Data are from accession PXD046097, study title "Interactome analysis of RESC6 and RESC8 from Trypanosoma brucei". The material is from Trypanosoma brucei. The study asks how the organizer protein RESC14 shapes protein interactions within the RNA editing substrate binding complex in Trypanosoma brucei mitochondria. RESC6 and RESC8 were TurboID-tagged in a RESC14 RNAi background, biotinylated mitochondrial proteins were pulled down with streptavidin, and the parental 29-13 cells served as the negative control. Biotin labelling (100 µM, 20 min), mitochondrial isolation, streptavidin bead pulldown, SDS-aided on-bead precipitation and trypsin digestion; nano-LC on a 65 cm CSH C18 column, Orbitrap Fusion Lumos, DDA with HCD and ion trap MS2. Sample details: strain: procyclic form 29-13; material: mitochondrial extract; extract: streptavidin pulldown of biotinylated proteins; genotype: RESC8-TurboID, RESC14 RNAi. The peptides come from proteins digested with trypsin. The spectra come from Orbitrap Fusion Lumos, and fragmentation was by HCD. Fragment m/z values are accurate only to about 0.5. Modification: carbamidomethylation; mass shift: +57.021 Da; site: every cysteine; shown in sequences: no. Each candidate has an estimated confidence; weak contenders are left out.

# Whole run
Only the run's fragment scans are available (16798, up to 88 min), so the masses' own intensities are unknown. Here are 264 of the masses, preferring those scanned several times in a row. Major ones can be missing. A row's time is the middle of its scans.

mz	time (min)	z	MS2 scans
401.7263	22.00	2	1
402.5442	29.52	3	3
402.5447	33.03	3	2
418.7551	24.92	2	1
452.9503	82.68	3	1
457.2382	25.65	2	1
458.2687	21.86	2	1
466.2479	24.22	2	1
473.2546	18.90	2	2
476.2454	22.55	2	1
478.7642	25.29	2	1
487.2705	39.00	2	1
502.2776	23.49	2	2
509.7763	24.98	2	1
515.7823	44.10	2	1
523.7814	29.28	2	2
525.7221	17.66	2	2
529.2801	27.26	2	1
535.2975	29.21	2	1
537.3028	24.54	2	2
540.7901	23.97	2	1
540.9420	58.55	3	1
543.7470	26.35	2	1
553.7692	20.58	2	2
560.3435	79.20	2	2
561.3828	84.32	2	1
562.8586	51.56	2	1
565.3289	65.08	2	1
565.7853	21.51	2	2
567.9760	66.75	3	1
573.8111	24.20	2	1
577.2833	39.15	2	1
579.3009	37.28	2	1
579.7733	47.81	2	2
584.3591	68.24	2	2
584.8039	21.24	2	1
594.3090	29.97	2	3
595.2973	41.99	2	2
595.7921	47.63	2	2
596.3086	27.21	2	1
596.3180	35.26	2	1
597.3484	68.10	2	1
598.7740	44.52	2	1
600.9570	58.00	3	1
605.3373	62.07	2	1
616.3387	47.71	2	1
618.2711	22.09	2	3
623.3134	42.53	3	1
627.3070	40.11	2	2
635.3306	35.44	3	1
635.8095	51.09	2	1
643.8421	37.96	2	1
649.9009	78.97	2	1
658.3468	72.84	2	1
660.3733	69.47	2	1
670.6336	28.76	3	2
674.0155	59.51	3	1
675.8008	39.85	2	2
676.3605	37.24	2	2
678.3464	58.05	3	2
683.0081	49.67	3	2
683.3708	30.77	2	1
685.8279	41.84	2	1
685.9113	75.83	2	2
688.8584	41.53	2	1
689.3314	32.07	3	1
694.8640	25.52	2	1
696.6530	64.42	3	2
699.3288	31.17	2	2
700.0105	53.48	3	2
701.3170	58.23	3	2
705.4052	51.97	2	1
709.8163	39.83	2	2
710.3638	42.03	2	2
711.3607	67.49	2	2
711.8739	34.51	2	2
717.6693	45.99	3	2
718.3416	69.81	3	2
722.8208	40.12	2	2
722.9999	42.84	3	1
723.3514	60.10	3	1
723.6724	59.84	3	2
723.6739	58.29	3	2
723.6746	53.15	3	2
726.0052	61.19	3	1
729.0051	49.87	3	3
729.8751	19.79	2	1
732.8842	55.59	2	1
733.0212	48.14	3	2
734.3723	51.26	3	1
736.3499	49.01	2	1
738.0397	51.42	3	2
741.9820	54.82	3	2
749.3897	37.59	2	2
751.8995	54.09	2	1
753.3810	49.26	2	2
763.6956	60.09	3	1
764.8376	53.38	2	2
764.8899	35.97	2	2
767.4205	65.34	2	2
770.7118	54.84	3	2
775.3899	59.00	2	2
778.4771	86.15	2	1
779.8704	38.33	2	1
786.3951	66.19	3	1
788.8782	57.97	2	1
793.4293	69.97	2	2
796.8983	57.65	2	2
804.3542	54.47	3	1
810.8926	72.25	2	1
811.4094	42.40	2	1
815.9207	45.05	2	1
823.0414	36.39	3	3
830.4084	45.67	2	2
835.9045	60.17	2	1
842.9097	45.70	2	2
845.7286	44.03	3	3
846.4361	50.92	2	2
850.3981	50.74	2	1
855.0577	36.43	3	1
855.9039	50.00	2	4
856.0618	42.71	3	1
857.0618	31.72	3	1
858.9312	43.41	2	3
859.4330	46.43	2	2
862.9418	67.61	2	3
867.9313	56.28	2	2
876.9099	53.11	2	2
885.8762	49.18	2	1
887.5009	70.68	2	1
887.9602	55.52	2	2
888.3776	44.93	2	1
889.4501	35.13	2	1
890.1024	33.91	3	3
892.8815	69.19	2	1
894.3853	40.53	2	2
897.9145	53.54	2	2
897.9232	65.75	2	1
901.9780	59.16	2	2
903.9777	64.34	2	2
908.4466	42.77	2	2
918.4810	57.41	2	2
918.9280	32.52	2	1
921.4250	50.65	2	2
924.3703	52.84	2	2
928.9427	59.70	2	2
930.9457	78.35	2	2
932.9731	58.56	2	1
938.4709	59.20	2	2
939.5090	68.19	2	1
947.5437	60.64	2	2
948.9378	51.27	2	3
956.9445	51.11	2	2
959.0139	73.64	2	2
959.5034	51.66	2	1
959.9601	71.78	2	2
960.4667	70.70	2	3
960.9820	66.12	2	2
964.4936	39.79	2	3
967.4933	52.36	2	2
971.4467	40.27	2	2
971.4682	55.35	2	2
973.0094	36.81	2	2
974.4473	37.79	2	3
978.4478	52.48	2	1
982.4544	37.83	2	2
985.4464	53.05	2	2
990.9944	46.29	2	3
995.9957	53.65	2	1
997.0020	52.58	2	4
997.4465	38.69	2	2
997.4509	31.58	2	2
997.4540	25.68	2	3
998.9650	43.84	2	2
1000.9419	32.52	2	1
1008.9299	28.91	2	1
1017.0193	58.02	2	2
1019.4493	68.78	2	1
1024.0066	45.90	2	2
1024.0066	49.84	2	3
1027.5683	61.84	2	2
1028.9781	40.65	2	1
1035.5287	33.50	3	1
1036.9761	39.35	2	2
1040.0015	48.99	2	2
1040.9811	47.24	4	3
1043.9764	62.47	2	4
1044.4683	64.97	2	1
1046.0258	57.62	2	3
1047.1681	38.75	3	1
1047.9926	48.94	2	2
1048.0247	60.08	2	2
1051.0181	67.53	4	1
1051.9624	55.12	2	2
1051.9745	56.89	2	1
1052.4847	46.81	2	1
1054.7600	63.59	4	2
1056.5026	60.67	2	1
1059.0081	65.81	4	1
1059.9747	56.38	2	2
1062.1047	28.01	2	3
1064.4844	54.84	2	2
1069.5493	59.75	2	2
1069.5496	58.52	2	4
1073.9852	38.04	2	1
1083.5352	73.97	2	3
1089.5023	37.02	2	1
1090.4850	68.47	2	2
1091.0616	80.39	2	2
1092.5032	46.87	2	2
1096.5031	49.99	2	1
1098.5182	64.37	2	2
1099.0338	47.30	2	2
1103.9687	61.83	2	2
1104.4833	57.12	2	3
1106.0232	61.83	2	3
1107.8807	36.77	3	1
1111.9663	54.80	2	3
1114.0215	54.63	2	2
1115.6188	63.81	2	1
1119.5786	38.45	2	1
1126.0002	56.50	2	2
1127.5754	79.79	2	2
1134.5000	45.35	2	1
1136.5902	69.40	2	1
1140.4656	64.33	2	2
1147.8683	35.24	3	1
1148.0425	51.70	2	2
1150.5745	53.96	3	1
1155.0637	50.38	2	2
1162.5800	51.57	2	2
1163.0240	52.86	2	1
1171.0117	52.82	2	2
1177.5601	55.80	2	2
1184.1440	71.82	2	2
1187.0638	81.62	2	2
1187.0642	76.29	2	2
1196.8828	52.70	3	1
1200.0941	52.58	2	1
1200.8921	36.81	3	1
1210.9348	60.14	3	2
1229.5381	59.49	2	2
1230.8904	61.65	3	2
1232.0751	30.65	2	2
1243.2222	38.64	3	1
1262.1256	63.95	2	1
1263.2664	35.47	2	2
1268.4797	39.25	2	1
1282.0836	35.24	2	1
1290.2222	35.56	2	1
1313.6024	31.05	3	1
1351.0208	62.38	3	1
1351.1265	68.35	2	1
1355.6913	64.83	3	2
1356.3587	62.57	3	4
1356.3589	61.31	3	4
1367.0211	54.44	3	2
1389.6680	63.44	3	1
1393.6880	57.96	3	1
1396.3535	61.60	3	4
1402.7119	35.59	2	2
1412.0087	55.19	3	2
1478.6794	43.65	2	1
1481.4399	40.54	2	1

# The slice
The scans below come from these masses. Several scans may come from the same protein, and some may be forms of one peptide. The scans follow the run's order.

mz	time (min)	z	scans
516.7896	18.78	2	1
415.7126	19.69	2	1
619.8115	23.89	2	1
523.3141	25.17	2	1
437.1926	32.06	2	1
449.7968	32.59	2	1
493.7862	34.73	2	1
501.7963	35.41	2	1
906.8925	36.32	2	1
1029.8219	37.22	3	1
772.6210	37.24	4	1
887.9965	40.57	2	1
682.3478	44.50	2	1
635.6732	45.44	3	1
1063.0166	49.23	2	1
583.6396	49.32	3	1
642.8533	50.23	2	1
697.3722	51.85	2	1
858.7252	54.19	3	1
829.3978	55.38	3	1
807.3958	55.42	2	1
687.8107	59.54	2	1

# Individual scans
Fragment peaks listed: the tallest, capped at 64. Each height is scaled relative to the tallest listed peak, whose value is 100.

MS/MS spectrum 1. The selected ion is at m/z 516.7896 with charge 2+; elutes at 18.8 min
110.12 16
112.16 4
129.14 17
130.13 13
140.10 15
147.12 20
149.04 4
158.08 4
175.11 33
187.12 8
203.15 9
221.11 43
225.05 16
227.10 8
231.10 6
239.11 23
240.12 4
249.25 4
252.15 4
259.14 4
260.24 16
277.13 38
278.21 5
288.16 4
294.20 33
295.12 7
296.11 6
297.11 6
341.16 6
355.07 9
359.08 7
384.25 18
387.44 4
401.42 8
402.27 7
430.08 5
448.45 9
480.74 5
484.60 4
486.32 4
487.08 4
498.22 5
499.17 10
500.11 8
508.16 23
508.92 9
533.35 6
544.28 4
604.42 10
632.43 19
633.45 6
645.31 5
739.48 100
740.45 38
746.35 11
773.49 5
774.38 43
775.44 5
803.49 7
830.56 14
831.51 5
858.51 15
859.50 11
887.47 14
Annotation:
175.11  y1
739.48  y7
448.45  y8++
294.20  b2
533.35  b5
632.43  b6
858.51  b8
158.08  y1-NH3
384.25  y3-NH3
604.42  a6
277.13  b2-NH3 or y5-H2O++
508.16  parent-H2O++
633.45  b6 M+1
740.45  y7 M+1
Sequence: HRPAAVPER [0.95]

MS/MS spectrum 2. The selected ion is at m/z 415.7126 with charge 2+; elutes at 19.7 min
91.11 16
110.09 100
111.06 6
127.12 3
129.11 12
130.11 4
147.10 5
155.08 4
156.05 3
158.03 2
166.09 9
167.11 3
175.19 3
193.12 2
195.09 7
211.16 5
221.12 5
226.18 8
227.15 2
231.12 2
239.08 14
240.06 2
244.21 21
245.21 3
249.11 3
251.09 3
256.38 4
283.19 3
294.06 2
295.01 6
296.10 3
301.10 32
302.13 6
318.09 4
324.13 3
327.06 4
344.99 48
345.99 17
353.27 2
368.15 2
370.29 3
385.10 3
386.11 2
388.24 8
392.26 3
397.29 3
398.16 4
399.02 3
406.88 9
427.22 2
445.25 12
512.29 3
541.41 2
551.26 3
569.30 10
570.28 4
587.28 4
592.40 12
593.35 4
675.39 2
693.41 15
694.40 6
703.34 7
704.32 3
Annotation:
147.10  y1
244.21  y2
301.10  y3
388.24  y4
445.25  y5
592.40  y6
693.41  y7
239.08  b2
587.28  b6
129.11  y1-H2O
226.18  y2-H2O
283.19  y3-H2O
370.29  y4-H2O
427.22  y5-H2O
675.39  y7-H2O
221.12  b2-H2O
368.15  b3-H2O
512.29  b5-H2O
569.30  b6-H2O
211.16  a2
406.88  parent-H2O++
570.28  b6-H2O M+1
593.35  y6 M+1
694.40  y7 M+1
Sequence: HTFGSGPK [0.99]

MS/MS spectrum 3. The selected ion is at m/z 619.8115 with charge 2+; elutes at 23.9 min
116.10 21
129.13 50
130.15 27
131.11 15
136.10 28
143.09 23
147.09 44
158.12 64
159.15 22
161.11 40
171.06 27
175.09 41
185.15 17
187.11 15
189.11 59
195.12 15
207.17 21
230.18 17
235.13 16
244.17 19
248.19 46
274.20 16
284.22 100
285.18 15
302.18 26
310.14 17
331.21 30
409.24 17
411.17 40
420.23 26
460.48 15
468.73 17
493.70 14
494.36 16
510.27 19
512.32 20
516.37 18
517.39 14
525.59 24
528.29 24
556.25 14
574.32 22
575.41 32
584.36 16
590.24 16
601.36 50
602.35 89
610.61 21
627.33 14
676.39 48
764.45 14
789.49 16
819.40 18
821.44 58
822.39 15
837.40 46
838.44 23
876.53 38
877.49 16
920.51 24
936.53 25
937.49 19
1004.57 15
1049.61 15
Annotation:
175.09  y1
575.41  y5
676.39  y6
789.49  y7
876.53  y8
1004.57  y9
235.13  b2
936.53  b9
158.12  y1-NH3
207.17  a2
877.49  y8 M+1
937.49  b9 M+1
Sequence: YAQSITSNAQR [0.99]

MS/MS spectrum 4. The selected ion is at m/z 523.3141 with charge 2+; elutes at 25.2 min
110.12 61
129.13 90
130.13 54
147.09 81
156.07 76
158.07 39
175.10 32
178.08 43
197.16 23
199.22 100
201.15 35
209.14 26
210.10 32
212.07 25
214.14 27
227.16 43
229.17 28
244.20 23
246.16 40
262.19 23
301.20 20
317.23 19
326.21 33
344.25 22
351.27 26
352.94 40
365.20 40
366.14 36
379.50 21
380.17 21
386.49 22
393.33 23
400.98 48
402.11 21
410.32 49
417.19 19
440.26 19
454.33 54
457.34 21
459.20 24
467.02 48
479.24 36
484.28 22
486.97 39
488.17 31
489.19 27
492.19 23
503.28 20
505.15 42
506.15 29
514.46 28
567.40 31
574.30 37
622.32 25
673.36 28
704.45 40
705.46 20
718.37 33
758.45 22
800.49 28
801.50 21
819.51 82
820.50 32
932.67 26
Annotation:
147.09  y1
246.16  y2
317.23  y3
454.33  y4
567.40  y5
704.45  y6
352.94  y6++
819.51  y7
410.32  y7++
932.67  y8
467.02  y8++
227.16  b2
479.24  b4
800.49  b7
129.13  y1-H2O
229.17  y2-NH3
209.14  b2-H2O
574.30  b5-H2O
199.22  a2
514.46  parent-H2O++
110.12  imm. H
705.46  y6 M+1
820.50  y7 M+1
Sequence: IIDHIHAVK [0.99]

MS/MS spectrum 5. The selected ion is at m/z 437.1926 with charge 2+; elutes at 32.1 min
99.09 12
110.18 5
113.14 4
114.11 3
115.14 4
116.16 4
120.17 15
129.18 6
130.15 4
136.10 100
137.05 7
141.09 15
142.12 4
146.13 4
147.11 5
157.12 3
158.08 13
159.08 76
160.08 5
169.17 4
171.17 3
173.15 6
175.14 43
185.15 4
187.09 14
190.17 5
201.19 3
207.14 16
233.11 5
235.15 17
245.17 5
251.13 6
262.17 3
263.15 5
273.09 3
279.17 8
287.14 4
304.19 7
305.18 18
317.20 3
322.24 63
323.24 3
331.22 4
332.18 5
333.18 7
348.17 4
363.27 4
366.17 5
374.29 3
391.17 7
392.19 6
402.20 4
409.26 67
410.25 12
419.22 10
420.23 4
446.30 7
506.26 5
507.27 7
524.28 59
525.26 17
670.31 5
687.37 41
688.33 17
Annotation:
175.14  y1
322.24  y2
409.26  y3
524.28  y4
687.37  y5
187.09  b2
157.12  y1-H2O
158.08  y1-NH3
304.19  y2-H2O
305.18  y2-NH3
506.26  y4-H2O
507.27  y4-NH3
670.31  y5-NH3
169.17  b2-H2O
332.18  b3-H2O
159.08  a2
120.17  imm. F
136.10  imm. Y
410.25  y3 M+1
525.26  y4 M+1
688.33  y5 M+1
Sequence: DAYDSFR [0.99]

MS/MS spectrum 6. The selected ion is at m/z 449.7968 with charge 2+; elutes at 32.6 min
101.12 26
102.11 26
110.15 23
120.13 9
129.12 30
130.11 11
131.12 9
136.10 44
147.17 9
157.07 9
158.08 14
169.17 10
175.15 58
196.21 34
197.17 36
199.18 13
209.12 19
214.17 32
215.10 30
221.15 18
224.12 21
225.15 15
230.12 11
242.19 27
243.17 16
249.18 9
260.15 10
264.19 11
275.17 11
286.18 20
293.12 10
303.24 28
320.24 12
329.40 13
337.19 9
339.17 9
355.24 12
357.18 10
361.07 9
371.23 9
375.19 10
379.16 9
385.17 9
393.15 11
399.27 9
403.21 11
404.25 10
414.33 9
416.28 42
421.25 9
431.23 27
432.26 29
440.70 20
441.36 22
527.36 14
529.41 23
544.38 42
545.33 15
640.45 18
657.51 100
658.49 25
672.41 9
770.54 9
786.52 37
Annotation:
175.15  y1
303.24  y2
416.28  y3
544.38  y4
657.51  y5
329.40  y5++
770.54  y6
242.19  b2
355.24  b3
158.08  y1-NH3
286.18  y2-NH3
399.27  y3-NH3
527.36  y4-NH3
640.45  y5-NH3
224.12  b2-H2O
337.19  b3-H2O
101.12  a1
214.17  a2
545.33  y4 M+1
658.49  y5 M+1
Sequence: QLLQLKR [0.98]

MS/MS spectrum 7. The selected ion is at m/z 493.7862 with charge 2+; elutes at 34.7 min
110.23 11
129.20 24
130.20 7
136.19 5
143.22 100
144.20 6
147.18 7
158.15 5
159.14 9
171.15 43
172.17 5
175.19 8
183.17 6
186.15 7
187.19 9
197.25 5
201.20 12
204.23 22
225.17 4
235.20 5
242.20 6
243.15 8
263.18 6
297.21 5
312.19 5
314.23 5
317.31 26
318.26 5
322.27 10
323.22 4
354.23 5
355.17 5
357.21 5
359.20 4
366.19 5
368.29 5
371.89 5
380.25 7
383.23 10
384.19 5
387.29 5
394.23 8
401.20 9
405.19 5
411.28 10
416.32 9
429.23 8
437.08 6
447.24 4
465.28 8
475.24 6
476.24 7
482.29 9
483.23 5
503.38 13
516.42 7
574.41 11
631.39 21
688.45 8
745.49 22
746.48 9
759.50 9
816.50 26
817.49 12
Annotation:
147.18  y1
204.23  y2
317.31  y3
416.32  y4
503.38  y5
574.41  y6
688.45  y7
745.49  y8
816.50  y9
465.28  y10++
171.15  b2
242.20  b3
129.20  y1-H2O
186.15  y2-H2O
187.19  y2-NH3
143.22  a2
746.48  y8 M+1
817.49  y9 M+1
Sequence: GLAGNASVLGK [0.99]

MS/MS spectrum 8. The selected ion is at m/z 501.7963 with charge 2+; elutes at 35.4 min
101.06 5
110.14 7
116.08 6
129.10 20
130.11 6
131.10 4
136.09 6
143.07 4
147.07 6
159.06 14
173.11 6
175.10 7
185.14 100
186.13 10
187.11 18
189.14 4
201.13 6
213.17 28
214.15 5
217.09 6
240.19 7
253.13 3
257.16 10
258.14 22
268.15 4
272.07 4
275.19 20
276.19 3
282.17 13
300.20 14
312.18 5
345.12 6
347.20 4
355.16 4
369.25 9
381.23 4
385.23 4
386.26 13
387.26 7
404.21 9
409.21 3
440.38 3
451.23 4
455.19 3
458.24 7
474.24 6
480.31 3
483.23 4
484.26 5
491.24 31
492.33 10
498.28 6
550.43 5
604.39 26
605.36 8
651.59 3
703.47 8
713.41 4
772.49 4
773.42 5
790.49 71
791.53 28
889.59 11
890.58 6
Annotation:
147.07  y1
275.19  y2
404.21  y3
491.24  y4
604.39  y5
703.47  y6
790.49  y7
889.59  y8
213.17  b2
300.20  b3
129.10  y1-H2O
257.16  y2-H2O
258.14  y2-NH3
386.26  y3-H2O
474.24  y4-NH3
772.49  y7-H2O
773.42  y7-NH3
282.17  b3-H2O
381.23  b4-H2O
185.14  a2
492.33  y4 M+1
605.36  y5 M+1
791.53  y7 M+1
890.58  y8 M+1
Sequence: IVSVLSEQK [0.99]

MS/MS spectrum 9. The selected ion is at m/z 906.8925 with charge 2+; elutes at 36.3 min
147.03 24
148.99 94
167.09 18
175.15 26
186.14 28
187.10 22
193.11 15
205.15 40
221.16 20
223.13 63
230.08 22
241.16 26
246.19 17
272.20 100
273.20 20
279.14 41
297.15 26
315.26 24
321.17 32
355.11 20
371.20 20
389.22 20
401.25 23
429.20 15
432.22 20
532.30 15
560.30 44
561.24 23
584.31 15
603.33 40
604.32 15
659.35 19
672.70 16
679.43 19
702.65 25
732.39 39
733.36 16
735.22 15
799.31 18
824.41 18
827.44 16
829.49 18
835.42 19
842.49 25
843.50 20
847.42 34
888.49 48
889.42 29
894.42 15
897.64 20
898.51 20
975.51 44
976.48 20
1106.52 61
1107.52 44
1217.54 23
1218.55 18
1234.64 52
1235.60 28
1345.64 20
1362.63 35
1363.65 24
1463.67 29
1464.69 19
Annotation:
175.15  y1
272.20  y2
401.25  y3
532.30  y4
603.33  y5
732.39  y6
847.42  y7
975.51  y8
1106.52  y9
1234.64  y10
1362.63  y11
1463.67  y12
842.49  y14++
186.14  b3
829.49  y7-H2O
1217.54  y10-NH3
1345.64  y11-NH3
432.22  b5-H2O
560.30  b6-H2O
321.17  a4
897.64  parent-H2O++
604.32  y5 M+1
733.36  y6 M+1
976.48  y8 M+1
1107.52  y9 M+1
1218.55  y10-NH3 M+1
1235.60  y10 M+1
1363.65  y11 M+1
1464.69  y12 M+1
Sequence: AGGYTQQMQDEAMEPR with an M+1 precursor [0.99]

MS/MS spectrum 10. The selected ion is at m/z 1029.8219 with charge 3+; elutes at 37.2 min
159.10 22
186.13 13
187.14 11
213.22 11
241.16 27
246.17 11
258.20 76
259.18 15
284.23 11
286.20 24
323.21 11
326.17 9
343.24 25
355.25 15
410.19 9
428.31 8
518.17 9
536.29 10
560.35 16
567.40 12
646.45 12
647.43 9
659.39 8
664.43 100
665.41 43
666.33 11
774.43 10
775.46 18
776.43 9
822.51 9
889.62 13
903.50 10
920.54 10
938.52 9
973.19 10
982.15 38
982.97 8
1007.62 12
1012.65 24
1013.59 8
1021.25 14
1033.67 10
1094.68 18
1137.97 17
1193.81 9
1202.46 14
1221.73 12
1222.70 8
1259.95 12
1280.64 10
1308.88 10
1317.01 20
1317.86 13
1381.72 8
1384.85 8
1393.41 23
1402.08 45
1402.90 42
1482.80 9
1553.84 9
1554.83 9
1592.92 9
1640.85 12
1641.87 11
Annotation:
284.23  y2
355.25  y3
567.40  y5
664.43  y6
920.54  y8
1033.67  y9
1221.73  y11
1137.97  y21++
1202.46  y22++
1259.95  y23++
1317.01  y24++
1402.08  y26++
286.20  b2
343.24  b3
646.45  y6-H2O
774.43  y7-H2O
775.46  y7-NH3
903.50  y8-NH3
258.20  a2
428.31  a4
159.10  imm. W
665.41  y6 M+1
776.43  y7-NH3 M+1
1222.70  y11 M+1
Sequence: WVGLNDESNSGSHINQQSTLQQPPDAHK [0.90]

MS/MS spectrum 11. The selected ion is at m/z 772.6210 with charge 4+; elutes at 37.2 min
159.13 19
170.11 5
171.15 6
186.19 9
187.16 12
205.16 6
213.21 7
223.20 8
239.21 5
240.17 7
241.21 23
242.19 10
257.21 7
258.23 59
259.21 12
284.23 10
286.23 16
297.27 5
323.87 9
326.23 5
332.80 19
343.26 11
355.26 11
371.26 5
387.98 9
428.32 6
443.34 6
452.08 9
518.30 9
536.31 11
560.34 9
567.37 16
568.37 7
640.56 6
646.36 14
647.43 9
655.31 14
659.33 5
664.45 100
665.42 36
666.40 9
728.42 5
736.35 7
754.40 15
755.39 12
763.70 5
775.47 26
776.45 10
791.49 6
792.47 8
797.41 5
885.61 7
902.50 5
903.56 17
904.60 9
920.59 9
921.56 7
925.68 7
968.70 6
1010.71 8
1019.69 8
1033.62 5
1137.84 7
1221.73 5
Same neutral mass as scan 10, in a different charge state and at about the same time. Shared peaks include scan 10's y2, y3, y5, y6, y8, y9, y11 and y21++.
Annotation:
284.23  y2
355.26  y3
567.37  y5
664.45  y6
332.80  y6++
792.47  y7
920.59  y8
1033.62  y9
1221.73  y11
1137.84  y21++
286.23  b2
343.26  b3
646.36  y6-H2O
775.47  y7-NH3
902.50  y8-H2O
903.56  y8-NH3
258.23  a2
428.32  a4
159.13  imm. W
568.37  y5 M+1
665.42  y6 M+1
776.45  y7-NH3 M+1
904.60  y8-NH3 M+1
Sequence: WVGLNDESNSGSHINQQSTLQQPPDAHK [0.90]

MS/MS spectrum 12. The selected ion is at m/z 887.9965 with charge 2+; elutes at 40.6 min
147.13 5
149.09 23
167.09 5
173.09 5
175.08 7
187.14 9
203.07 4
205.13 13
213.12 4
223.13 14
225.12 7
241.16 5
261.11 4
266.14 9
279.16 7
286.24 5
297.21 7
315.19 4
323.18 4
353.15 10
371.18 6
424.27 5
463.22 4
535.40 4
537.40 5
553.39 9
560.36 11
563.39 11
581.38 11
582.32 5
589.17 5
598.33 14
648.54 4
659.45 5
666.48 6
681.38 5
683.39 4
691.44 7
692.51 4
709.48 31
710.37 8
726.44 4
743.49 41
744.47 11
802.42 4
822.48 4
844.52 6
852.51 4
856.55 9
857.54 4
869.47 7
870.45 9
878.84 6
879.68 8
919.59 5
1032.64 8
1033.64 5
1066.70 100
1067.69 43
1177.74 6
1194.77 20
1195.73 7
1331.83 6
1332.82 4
Annotation:
175.08  y1
743.49  y7
856.55  y8
1066.70  y10
1194.77  y11
598.33  y11++
1331.83  y12
666.48  y12++
173.09  b2
286.24  b3
581.38  b6
709.48  b7
919.59  b9
1032.64  b10
726.44  y7-NH3
1177.74  y11-NH3
563.39  b6-H2O
691.44  b7-H2O
553.39  a6
681.38  a7
582.32  b6 M+1
710.37  b7 M+1
744.47  y7 M+1
857.54  y8 M+1
1033.64  b10 M+1
1067.69  y10 M+1
1195.73  y11 M+1
1332.82  y12 M+1
Sequence: TALASHQPILPPSVSTR [0.99]

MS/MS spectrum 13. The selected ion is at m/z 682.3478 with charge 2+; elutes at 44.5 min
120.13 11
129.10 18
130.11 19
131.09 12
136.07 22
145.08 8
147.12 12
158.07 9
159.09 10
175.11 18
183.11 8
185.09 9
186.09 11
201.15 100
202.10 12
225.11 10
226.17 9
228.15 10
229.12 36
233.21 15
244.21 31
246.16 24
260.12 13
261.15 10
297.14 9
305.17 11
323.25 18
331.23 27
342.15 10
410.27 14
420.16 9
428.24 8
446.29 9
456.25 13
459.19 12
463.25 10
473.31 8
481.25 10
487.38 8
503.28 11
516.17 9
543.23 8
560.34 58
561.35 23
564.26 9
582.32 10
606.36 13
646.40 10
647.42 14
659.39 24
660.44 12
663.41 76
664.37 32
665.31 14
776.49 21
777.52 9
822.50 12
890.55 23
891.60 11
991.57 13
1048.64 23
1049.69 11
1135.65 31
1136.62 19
Annotation:
147.12  y1
244.21  y2
331.23  y3
459.19  y4
606.36  y5
663.41  y6
776.49  y7
890.55  y8
991.57  y9
1048.64  y10
1135.65  y11
229.12  b2
129.10  y1-H2O
130.11  y1-NH3
646.40  y6-NH3
456.25  b5-H2O
201.15  a2
446.29  a5
560.34  a6
120.13  imm. F
664.37  y6 M+1
777.52  y7 M+1
891.60  y8 M+1
1049.69  y10 M+1
1136.62  y11 M+1
Sequence: DLSGTNIGFQSPK [0.99]

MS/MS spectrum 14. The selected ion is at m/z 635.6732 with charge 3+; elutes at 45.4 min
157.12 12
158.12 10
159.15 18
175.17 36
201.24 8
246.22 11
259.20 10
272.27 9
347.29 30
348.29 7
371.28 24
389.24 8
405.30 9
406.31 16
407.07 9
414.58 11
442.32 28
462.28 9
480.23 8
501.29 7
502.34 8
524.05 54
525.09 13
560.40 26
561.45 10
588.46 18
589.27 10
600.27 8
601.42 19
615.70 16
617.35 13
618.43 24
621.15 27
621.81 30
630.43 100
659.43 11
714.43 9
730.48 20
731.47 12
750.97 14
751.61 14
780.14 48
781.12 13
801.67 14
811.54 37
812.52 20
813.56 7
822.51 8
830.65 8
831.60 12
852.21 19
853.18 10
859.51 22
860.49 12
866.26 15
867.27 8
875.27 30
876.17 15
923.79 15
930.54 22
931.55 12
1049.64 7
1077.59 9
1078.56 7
Annotation:
175.17  y1
246.22  y2
347.29  y3
462.28  y4
618.43  y5
731.47  y6
524.05  y9++
750.97  y13++
501.29  y13+++
801.67  y14++
875.27  y15++
405.30  b3
502.34  b4
601.42  b5
730.48  b6
859.51  b7
930.54  b8
1077.59  b9
780.14  b13++
830.65  b14++
714.43  y6-NH3
811.54  y7-NH3
1049.64  a9
866.26  b15++ or y15-H2O++
812.52  y7-NH3 M+1
860.49  b7 M+1
931.55  b8 M+1
1078.56  b9 M+1
Sequence: RFTPVEEAFPLRDTAR [0.99]

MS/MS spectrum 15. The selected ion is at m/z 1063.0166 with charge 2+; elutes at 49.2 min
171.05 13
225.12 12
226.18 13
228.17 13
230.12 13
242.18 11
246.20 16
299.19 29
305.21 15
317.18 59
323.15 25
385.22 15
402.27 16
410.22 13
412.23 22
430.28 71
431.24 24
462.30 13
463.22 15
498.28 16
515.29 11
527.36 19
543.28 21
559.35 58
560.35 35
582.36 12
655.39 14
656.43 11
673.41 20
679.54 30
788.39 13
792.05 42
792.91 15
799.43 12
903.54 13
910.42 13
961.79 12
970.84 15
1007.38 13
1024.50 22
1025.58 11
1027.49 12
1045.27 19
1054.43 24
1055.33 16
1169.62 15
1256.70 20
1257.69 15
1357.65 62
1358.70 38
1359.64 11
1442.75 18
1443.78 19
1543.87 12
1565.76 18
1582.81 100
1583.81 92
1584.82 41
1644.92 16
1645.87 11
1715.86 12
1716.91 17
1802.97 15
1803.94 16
Annotation:
462.30  y4
559.35  y5
673.41  y6
788.39  y7
903.54  y8
1357.65  y12
1582.81  y15
792.05  y15++
317.18  b3
430.28  b4
543.28  b5
655.39  y6-H2O
1565.76  y15-NH3
171.05  b2-H2O
299.19  b3-H2O
412.23  b4-H2O
402.27  a4
515.29  a5
679.54  y12++ or b7-H2O
431.24  b4 M+1
1358.70  y12 M+1
1583.81  y15 M+1
Sequence: STQLLPGAPQNDDDNPPFAK [0.90]

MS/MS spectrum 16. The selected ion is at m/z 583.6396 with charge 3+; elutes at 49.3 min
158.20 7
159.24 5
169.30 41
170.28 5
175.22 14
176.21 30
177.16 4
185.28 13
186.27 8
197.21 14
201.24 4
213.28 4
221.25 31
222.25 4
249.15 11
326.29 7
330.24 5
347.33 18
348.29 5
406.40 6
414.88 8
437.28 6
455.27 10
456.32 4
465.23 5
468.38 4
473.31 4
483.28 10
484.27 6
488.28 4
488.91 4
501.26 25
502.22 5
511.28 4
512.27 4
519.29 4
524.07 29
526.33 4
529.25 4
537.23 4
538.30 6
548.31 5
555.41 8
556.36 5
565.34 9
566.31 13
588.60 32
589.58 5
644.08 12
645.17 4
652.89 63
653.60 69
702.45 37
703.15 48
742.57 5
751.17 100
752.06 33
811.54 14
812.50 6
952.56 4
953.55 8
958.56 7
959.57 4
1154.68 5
Against scan 14, this peptide measures about 156.10 Da lighter. Shared peaks include that scan's y1, y3, y9++ and y13++. Shifted by that mass: that scan's b3 to 249.15 (b2 here).
Annotation:
175.22  y1
347.33  y3
414.88  y7++
488.28  y8++
524.07  y9++
588.60  y10++
652.89  y11++
751.17  y13++
249.15  b2
566.31  b10++
158.20  y1-NH3
330.24  y3-NH3
811.54  y7-NH3
221.25  a2
644.08  y11-H2O++ or b11++
812.50  y7-NH3 M+1
Sequence: FTPVEEAFPLRDTAR [0.99]

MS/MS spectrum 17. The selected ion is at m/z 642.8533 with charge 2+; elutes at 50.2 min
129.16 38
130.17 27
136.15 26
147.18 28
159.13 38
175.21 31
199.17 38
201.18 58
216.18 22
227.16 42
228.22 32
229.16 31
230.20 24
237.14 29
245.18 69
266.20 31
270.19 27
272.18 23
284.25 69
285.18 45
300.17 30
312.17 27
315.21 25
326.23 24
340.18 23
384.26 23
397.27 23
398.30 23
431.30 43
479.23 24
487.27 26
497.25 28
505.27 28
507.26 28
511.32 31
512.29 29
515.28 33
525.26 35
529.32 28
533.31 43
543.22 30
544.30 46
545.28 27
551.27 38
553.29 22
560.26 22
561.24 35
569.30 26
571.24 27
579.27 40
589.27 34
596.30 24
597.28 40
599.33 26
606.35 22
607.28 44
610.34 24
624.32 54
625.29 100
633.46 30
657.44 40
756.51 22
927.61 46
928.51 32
Annotation:
147.18  y1
284.25  y2
431.30  y3
544.30  y4
657.44  y5
756.51  y6
927.61  y8
245.18  b2
529.32  b5
129.16  y1-H2O
266.20  y2-H2O
227.16  b2-H2O
340.18  b3-H2O
397.27  b4-H2O
511.32  b5-H2O
610.34  b6-H2O
928.51  y8 M+1
Sequence: EDIGNVILFHK [0.99]

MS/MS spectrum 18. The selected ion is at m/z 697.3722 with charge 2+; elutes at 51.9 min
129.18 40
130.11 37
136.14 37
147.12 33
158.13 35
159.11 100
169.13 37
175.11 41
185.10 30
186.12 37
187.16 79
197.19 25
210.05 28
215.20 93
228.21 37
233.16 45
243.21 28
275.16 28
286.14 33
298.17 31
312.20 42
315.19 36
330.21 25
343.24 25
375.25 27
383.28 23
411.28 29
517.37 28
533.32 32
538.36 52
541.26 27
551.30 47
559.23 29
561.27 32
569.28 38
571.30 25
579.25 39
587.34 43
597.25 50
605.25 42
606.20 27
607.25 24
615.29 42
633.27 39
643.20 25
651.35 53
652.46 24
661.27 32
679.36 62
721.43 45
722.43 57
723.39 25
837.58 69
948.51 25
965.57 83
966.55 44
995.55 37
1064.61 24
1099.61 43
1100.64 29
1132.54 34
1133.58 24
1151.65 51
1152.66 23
Annotation:
175.11  y1
375.25  y3
538.36  y4
651.35  y5
722.43  y6
837.58  y7
965.57  y8
1064.61  y9
1151.65  y10
243.21  b2
330.21  b3
948.51  y8-NH3
312.20  b3-H2O
411.28  b4-H2O
215.20  a2
136.14  imm. Y
652.46  y5 M+1
723.39  y6 M+1
966.55  y8 M+1
1152.66  y10 M+1
Sequence: ELSVQDAIYTVR [0.99]

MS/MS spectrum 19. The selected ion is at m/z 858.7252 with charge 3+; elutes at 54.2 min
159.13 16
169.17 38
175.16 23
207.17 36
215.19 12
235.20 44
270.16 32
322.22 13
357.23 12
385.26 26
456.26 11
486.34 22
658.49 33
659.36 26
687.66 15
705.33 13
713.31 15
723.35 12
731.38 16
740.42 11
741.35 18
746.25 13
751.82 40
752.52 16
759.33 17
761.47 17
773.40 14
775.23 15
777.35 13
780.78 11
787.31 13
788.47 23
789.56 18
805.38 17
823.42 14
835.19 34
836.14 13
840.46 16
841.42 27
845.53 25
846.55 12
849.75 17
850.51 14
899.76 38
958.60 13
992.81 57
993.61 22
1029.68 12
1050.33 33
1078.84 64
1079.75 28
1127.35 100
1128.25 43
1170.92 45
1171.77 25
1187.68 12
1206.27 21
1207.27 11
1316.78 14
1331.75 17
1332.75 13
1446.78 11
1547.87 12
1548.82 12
Annotation:
175.16  y1
486.34  y4
658.49  y6
773.40  y7
761.47  y13++
835.19  y14++
899.76  y15++
992.81  y16++
1050.33  y17++
1078.84  y18++
1127.35  y19++
751.82  y19+++
1170.92  y20++
1206.27  y21++
235.20  b2
322.22  b3
777.35  b7
759.33  b7-H2O
207.17  a2
159.13  imm. W
Sequence: YASPGDWEFFRNETTDATPVDR [0.99]

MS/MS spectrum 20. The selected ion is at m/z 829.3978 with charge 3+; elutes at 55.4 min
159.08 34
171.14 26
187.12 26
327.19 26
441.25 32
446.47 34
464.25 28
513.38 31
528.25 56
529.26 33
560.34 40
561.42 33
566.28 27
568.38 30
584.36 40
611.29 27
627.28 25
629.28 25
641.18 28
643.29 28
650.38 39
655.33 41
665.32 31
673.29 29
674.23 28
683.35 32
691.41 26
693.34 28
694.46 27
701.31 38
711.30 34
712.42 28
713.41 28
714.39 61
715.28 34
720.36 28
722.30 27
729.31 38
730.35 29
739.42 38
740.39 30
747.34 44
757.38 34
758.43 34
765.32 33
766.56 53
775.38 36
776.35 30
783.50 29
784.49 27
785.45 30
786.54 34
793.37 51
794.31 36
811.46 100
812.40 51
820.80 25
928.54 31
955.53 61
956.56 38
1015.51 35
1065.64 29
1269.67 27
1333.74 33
Annotation:
441.25  y3
528.25  y4
714.39  y5
928.54  y7
1015.51  y8
1333.74  y11
766.56  y13++
513.38  b5
584.36  b6
655.33  b7
955.53  b10
327.19  b3-H2O
566.28  b6-H2O
627.28  a7
159.08  imm. W
715.28  y5 M+1
956.56  b10 M+1
Sequence: TDKPAAAEGNPTGFNSTLWSM(+15.99)FK [0.99]

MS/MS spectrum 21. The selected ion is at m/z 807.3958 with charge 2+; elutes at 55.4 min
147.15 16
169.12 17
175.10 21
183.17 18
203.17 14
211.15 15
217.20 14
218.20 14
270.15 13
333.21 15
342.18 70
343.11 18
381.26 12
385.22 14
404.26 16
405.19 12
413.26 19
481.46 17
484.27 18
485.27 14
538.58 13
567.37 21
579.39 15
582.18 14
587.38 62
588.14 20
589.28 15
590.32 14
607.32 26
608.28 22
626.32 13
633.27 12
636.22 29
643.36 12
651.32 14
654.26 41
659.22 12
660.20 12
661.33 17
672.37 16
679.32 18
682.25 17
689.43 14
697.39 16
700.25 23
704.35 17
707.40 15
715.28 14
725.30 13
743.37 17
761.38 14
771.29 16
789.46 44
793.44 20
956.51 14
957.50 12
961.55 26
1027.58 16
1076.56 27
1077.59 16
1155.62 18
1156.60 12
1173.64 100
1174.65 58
Annotation: nothing assigned
Sequence: unknown

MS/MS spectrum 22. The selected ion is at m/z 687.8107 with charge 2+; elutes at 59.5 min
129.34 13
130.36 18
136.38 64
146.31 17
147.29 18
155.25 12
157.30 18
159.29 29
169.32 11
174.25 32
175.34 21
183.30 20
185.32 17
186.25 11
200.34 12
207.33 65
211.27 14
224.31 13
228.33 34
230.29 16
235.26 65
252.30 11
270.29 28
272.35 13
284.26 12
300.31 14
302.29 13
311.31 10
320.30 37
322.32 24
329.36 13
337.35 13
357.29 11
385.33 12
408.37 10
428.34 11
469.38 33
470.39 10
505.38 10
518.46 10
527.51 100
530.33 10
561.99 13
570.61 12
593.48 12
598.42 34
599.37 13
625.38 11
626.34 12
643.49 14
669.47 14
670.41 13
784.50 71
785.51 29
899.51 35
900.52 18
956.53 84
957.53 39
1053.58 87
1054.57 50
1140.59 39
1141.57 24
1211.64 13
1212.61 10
Annotation:
469.38  y3
598.42  y4
784.50  y5
899.51  y6
956.53  y7
1053.58  y8
527.51  y8++
1140.59  y9
1211.64  y10
235.26  b2
157.30  y1-H2O
207.33  a2
322.32  y2 or b3
159.29  imm. W
470.39  y3 M+1
599.37  y4 M+1
785.51  y5 M+1
900.52  y6 M+1
957.53  y7 M+1
1054.57  y8 M+1
1141.57  y9 M+1
1212.61  y10 M+1
Sequence: YASPGDWEFFR [0.99]

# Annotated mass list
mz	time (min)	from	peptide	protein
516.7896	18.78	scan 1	HRPAAVPER	Uncharacterized protein (Q57ZA6)
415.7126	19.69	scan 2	HTFGSGPK	Tb03.25B21.124
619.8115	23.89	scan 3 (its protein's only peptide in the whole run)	YAQSITSNAQR	Uncharacterized protein (Q38E33) (rests on one peptide)
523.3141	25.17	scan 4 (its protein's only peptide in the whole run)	IIDHIHAVK	30S ribosomal protein S8, putative (Q388R7) (rests on one peptide)
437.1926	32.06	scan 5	DAYDSFR	Tb03.25B21.124
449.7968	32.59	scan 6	QLLQLKR	Tb03.25B21.124
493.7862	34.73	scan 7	GLAGNASVLGK	Tb03.25B21.124
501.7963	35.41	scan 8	IVSVLSEQK	G domain-containing protein (Q387K3)
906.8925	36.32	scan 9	AGGYTQQMQDEAMEPR with an M+1 precursor	Metalloprotease, putative (Q381W2)
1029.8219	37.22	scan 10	WVGLNDESNSGSHINQQSTLQQPPDAHK	G domain-containing protein (Q387K3)
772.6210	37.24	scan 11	WVGLNDESNSGSHINQQSTLQQPPDAHK	G domain-containing protein (Q387K3)
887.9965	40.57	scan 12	TALASHQPILPPSVSTR	Tb03.25B21.124
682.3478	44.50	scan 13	DLSGTNIGFQSPK	Uncharacterized protein (Q57ZA6)
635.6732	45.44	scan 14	RFTPVEEAFPLRDTAR	G domain-containing protein (Q387K3)
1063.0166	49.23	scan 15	STQLLPGAPQNDDDNPPFAK	Uncharacterized protein (Q57ZA6)
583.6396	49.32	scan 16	FTPVEEAFPLRDTAR	G domain-containing protein (Q387K3)
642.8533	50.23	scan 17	EDIGNVILFHK	Endonuclease/exonuclease/phosphatase domain-containing protein (Q38FG5)
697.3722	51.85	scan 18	ELSVQDAIYTVR	Tb04.26G5.310
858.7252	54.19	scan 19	YASPGDWEFFRNETTDATPVDR	G domain-containing protein (Q387K3)
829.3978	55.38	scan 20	TDKPAAAEGNPTGFNSTLWSM(+15.99)FK	Uncharacterized protein (Q57ZA6)
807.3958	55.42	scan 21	unlabelled	-
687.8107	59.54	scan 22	YASPGDWEFFR	G domain-containing protein (Q387K3)

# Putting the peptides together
- Scans 1, 13, 15 and 20: 4 peptides of Uncharacterized protein (Tb03.30P12.1020, Q57ZA6). These scans cover residues 902-924, 988-996 and 1310-1342 of its 1572 residues.
- Scans 2, 5, 6, 7 and 12: 5 peptides of Uncharacterized protein (Tb03.25B21.124, Q57XJ6). These scans cover residues 10-26, 57-67, 170-176, 354-361 and 471-477 of its 483 residues.
- Scans 8, 10, 11, 14, 16, 19 and 22: 6 peptides of G domain-containing protein (Tb11.03.0660, Q387K3). These scans cover residues 22-30, 49-92 and 269-290 of its 382 residues.